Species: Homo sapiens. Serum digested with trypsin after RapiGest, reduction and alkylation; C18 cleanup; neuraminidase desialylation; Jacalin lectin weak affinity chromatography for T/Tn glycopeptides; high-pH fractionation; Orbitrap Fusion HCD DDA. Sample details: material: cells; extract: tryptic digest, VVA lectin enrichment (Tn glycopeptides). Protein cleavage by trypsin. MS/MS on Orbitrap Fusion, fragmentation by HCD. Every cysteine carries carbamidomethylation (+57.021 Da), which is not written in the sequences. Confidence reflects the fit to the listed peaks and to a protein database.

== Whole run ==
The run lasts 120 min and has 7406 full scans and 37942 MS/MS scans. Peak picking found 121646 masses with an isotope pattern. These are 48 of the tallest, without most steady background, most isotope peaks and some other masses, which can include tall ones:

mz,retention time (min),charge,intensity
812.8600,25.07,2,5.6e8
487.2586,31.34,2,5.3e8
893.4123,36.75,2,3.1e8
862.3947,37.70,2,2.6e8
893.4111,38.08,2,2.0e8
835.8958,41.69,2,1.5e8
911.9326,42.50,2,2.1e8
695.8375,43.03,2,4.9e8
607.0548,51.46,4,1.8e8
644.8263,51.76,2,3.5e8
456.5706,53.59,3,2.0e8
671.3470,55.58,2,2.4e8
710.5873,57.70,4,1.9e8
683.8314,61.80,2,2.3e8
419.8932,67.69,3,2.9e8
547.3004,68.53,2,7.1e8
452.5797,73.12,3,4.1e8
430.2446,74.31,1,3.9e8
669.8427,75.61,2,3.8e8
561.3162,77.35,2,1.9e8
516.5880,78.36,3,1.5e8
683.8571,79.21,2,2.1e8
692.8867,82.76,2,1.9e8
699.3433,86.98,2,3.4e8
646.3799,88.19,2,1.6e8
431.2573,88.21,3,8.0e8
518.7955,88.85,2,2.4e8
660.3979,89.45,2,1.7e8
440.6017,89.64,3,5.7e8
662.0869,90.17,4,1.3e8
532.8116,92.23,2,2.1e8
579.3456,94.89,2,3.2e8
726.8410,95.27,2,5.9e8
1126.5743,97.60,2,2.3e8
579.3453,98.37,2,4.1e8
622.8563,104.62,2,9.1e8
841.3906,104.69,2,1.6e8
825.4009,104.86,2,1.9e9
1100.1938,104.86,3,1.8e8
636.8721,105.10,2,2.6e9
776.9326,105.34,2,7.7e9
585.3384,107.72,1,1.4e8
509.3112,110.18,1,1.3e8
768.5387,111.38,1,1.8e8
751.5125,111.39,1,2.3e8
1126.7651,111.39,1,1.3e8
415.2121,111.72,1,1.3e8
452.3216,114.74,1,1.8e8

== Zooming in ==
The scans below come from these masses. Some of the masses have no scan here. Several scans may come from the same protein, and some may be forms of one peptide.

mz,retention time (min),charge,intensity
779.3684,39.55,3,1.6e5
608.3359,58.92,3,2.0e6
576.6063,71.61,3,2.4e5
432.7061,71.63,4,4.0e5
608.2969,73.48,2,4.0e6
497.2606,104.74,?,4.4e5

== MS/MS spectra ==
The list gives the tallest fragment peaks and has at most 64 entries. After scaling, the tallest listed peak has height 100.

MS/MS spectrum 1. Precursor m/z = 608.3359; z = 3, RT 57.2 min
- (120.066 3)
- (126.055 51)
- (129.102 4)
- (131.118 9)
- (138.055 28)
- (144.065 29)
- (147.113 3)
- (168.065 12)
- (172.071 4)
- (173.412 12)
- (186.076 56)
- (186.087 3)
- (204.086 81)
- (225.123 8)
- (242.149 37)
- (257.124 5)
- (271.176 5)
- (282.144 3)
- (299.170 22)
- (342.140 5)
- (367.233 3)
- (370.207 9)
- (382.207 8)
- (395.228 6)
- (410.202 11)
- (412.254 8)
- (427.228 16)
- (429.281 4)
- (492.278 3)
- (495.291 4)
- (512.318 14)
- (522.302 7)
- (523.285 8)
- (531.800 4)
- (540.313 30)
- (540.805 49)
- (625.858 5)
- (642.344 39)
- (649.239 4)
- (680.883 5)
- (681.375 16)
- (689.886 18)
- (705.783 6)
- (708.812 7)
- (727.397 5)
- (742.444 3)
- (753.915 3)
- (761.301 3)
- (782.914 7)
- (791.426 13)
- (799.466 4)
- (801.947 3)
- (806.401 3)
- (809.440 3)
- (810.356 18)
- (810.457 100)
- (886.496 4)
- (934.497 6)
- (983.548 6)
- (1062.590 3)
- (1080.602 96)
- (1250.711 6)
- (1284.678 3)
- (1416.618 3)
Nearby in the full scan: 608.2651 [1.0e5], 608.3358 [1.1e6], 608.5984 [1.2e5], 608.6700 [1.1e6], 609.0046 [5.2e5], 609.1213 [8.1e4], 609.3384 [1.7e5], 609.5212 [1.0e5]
Labelled peaks: no assignments
Sequences that fit: none found

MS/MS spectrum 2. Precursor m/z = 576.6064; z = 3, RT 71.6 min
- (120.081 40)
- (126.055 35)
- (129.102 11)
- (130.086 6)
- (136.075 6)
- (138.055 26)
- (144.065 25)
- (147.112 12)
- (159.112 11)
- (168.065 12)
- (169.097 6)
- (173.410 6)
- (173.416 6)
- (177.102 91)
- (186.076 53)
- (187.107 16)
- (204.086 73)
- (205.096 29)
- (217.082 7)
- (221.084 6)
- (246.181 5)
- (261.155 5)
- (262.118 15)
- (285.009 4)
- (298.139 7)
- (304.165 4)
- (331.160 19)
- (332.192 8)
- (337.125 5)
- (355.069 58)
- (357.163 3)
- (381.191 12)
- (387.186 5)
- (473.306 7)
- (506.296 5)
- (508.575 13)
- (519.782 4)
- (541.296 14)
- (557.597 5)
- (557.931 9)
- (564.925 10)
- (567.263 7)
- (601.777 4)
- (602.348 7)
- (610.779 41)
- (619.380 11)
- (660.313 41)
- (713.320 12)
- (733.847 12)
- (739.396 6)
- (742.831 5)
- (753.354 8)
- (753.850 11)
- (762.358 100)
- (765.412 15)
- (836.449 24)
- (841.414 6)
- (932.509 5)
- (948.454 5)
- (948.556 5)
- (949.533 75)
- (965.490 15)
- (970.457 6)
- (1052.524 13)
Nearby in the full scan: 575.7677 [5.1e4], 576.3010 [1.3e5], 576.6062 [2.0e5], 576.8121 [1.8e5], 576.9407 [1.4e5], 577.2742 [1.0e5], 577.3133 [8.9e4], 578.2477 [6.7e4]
Labelled peaks: 147.11 = y1 +K | 261.16 = y2 +N | 332.19 = y3 +A | 713.32 = y6 +HED | 357.16 = y6++ | 841.41 = y7 +K | 970.46 = y8 +E | 567.26 = y9++ +Y | 610.78 = y10++ +S | 660.31 = y11++ +V | 733.85 = y12++ +F | 762.36 = y13++ +G | 508.58 = y13+++ | 557.60 = y14+++ +F | 205.10 = b2 +GF | 262.12 = b3 +G | 129.10 = y1-H2O | 130.09 = y1-NH3 | 601.78 = y10-H2O++ | 753.35 = y13-H2O++ | 753.85 = y13-NH3++ | 177.10 = a2 | 304.17 = internal GFV | 120.08 = immonium F | 136.08 = immonium Y | 557.93 = y14+++ 13C
Sequences that fit: {"GFGFVSYEKHEDANK": "firm"}
From: Polyadenylate-binding protein 4 (PABPC4, Q13310)
Looks chimeric with: VSEAYENLVK/2 at m/z 576.30, with 187.11 = b2 | 246.18 = y2 | 387.19 = b4 | 473.31 = y4 | 602.35 = y5 | 765.41 = y6 | 836.45 = y7 | 965.49 = y8 | 1052.52 = y9

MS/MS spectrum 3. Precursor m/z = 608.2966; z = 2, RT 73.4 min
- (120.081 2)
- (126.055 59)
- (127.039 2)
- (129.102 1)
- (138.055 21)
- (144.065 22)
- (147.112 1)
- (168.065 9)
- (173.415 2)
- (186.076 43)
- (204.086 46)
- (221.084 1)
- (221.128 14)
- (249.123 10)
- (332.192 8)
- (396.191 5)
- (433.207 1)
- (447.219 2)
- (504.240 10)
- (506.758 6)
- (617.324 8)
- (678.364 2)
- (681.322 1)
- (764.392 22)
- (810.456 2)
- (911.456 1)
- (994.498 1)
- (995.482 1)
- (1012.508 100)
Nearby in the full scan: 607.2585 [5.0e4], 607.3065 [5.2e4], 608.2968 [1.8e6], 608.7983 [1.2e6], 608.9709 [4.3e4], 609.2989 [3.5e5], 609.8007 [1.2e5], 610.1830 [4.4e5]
Labelled peaks: 147.11 = y1 +K | 332.19 = y3 +GQ | 447.22 = y4 +D | 504.24 = y5 +G | 617.32 = y6 +L | 764.39 = y7 +F | 911.46 = y8 +F | 249.12 = b2 +TF | 396.19 = b3 +F | 681.32 = b6 +LGD | 129.10 = y1-H2O | 221.13 = a2 | 138.06 = HexNAc fragment | 144.07 = HexNAc fragment | 168.07 = HexNAc-2H2O | 186.08 = HexNAc-H2O | 204.09 = HexNAc | 506.76 = Y0++ | 1012.51 = Y0 | 433.21 = internal FLGD | 120.08 = immonium F
Sequences that fit: {"T[+203.0794]FFLGDGQK": "good"}
From: Polypeptide N-acetylgalactosaminyltransferase 10 (GALNT10, Q86SR1)

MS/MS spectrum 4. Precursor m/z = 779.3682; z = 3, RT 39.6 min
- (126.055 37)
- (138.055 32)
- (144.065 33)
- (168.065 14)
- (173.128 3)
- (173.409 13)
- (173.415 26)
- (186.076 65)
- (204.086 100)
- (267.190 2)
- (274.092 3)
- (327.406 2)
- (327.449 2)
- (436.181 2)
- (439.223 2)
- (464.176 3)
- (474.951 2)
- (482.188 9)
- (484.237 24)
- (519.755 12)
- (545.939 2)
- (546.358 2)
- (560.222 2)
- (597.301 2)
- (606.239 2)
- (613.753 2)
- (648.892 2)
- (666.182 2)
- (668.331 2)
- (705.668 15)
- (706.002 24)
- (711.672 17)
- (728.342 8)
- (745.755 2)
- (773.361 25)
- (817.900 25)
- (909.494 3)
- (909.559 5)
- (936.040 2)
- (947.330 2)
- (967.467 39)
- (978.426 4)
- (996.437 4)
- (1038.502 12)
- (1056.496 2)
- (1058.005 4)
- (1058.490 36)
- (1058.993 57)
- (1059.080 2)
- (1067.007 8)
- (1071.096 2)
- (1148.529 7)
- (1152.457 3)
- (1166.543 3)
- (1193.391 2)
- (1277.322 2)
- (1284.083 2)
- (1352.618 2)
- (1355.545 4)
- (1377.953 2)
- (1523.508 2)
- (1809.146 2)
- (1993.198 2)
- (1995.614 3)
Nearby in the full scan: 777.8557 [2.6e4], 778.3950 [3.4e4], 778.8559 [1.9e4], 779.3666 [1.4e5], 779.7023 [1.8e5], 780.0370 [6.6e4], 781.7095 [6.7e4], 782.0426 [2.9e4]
Labelled peaks: no assignments
Sequences that fit: unassigned

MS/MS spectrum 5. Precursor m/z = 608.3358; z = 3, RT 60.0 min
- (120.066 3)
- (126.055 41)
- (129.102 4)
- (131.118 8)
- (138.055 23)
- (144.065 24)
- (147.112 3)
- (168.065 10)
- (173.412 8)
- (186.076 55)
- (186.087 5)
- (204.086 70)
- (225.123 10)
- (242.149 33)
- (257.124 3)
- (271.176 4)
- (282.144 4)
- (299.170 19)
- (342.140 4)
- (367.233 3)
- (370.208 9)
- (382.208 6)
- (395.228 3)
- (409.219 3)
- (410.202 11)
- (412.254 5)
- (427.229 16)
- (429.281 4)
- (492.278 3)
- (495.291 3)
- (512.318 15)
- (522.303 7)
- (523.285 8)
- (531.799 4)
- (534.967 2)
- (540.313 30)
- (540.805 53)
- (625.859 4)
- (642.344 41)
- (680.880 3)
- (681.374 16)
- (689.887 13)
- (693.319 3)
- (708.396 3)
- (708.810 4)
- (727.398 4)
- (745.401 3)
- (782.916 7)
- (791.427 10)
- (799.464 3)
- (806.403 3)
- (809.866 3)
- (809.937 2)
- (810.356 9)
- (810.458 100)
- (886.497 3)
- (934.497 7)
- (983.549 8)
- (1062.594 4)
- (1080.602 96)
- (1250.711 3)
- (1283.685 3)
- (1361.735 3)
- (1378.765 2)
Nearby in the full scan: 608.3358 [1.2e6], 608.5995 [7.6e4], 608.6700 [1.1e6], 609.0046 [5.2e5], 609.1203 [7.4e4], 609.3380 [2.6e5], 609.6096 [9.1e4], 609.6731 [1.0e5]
Labelled peaks: no assignments
Sequences that fit: not identified

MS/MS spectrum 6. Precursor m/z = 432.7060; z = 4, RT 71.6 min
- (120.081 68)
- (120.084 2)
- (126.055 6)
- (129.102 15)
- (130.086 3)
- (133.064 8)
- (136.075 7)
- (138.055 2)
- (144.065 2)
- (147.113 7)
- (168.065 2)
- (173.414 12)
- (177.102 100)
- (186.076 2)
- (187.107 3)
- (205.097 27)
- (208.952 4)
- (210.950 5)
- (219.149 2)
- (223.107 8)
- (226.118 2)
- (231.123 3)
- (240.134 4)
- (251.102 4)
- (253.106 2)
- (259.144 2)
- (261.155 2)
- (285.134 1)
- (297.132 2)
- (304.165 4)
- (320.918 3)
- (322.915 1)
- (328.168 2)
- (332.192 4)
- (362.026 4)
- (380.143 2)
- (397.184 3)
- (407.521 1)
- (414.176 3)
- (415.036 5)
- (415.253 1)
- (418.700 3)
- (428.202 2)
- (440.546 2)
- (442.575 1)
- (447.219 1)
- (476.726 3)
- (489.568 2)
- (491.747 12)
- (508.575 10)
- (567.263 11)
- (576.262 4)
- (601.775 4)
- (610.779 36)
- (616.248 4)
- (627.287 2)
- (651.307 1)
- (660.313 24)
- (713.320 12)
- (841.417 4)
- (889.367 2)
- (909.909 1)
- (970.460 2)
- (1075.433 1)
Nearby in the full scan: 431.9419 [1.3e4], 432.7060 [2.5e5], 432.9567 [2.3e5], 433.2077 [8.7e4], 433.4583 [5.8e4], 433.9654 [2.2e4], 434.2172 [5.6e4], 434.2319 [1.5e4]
Same neutral mass as scan 2, in a different charge state and at about the same time. The peaks in common include that scan's y3, y6, y7, y8, y9++, y10++, y11++ and y13+++.
Labelled peaks: 147.11 = y1 +K | 261.16 = y2 +N | 332.19 = y3 +A | 447.22 = y4 +D | 576.26 = y5 +E | 713.32 = y6 +H | 841.42 = y7 +K | 970.46 = y8 +E | 567.26 = y9++ +Y | 610.78 = y10++ +S | 407.52 = y10+++ | 660.31 = y11++ +V | 440.55 = y11+++ | 489.57 = y12+++ +F | 508.58 = y13+++ +G | 205.10 = b2 +GF | 129.10 = y1-H2O | 130.09 = y1-NH3 | 476.73 = y8-H2O++ | 601.78 = y10-H2O++ | 651.31 = y11-H2O++ | 177.10 = a2 | 428.20 = prec-H2O++++ | 187.11 = internal VS | 223.11 = internal SY-CO | 251.10 = internal SY | 304.17 = internal GFV | 380.14 = internal SYE | 120.08 = immonium F | 136.08 = immonium Y
Sequences that fit: {"GFGFVSYEKHEDANK": "firm"}
From: Polyadenylate-binding protein 4 (PABPC4, Q13310)

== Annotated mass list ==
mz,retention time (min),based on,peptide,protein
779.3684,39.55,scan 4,unknown,-
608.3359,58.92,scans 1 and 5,unknown,-
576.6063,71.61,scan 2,GFGFVSYEKHEDANK,PABPC4
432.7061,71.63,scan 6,GFGFVSYEKHEDANK,PABPC4
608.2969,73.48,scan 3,T[+203.0794]FFLGDGQK,GALNT10
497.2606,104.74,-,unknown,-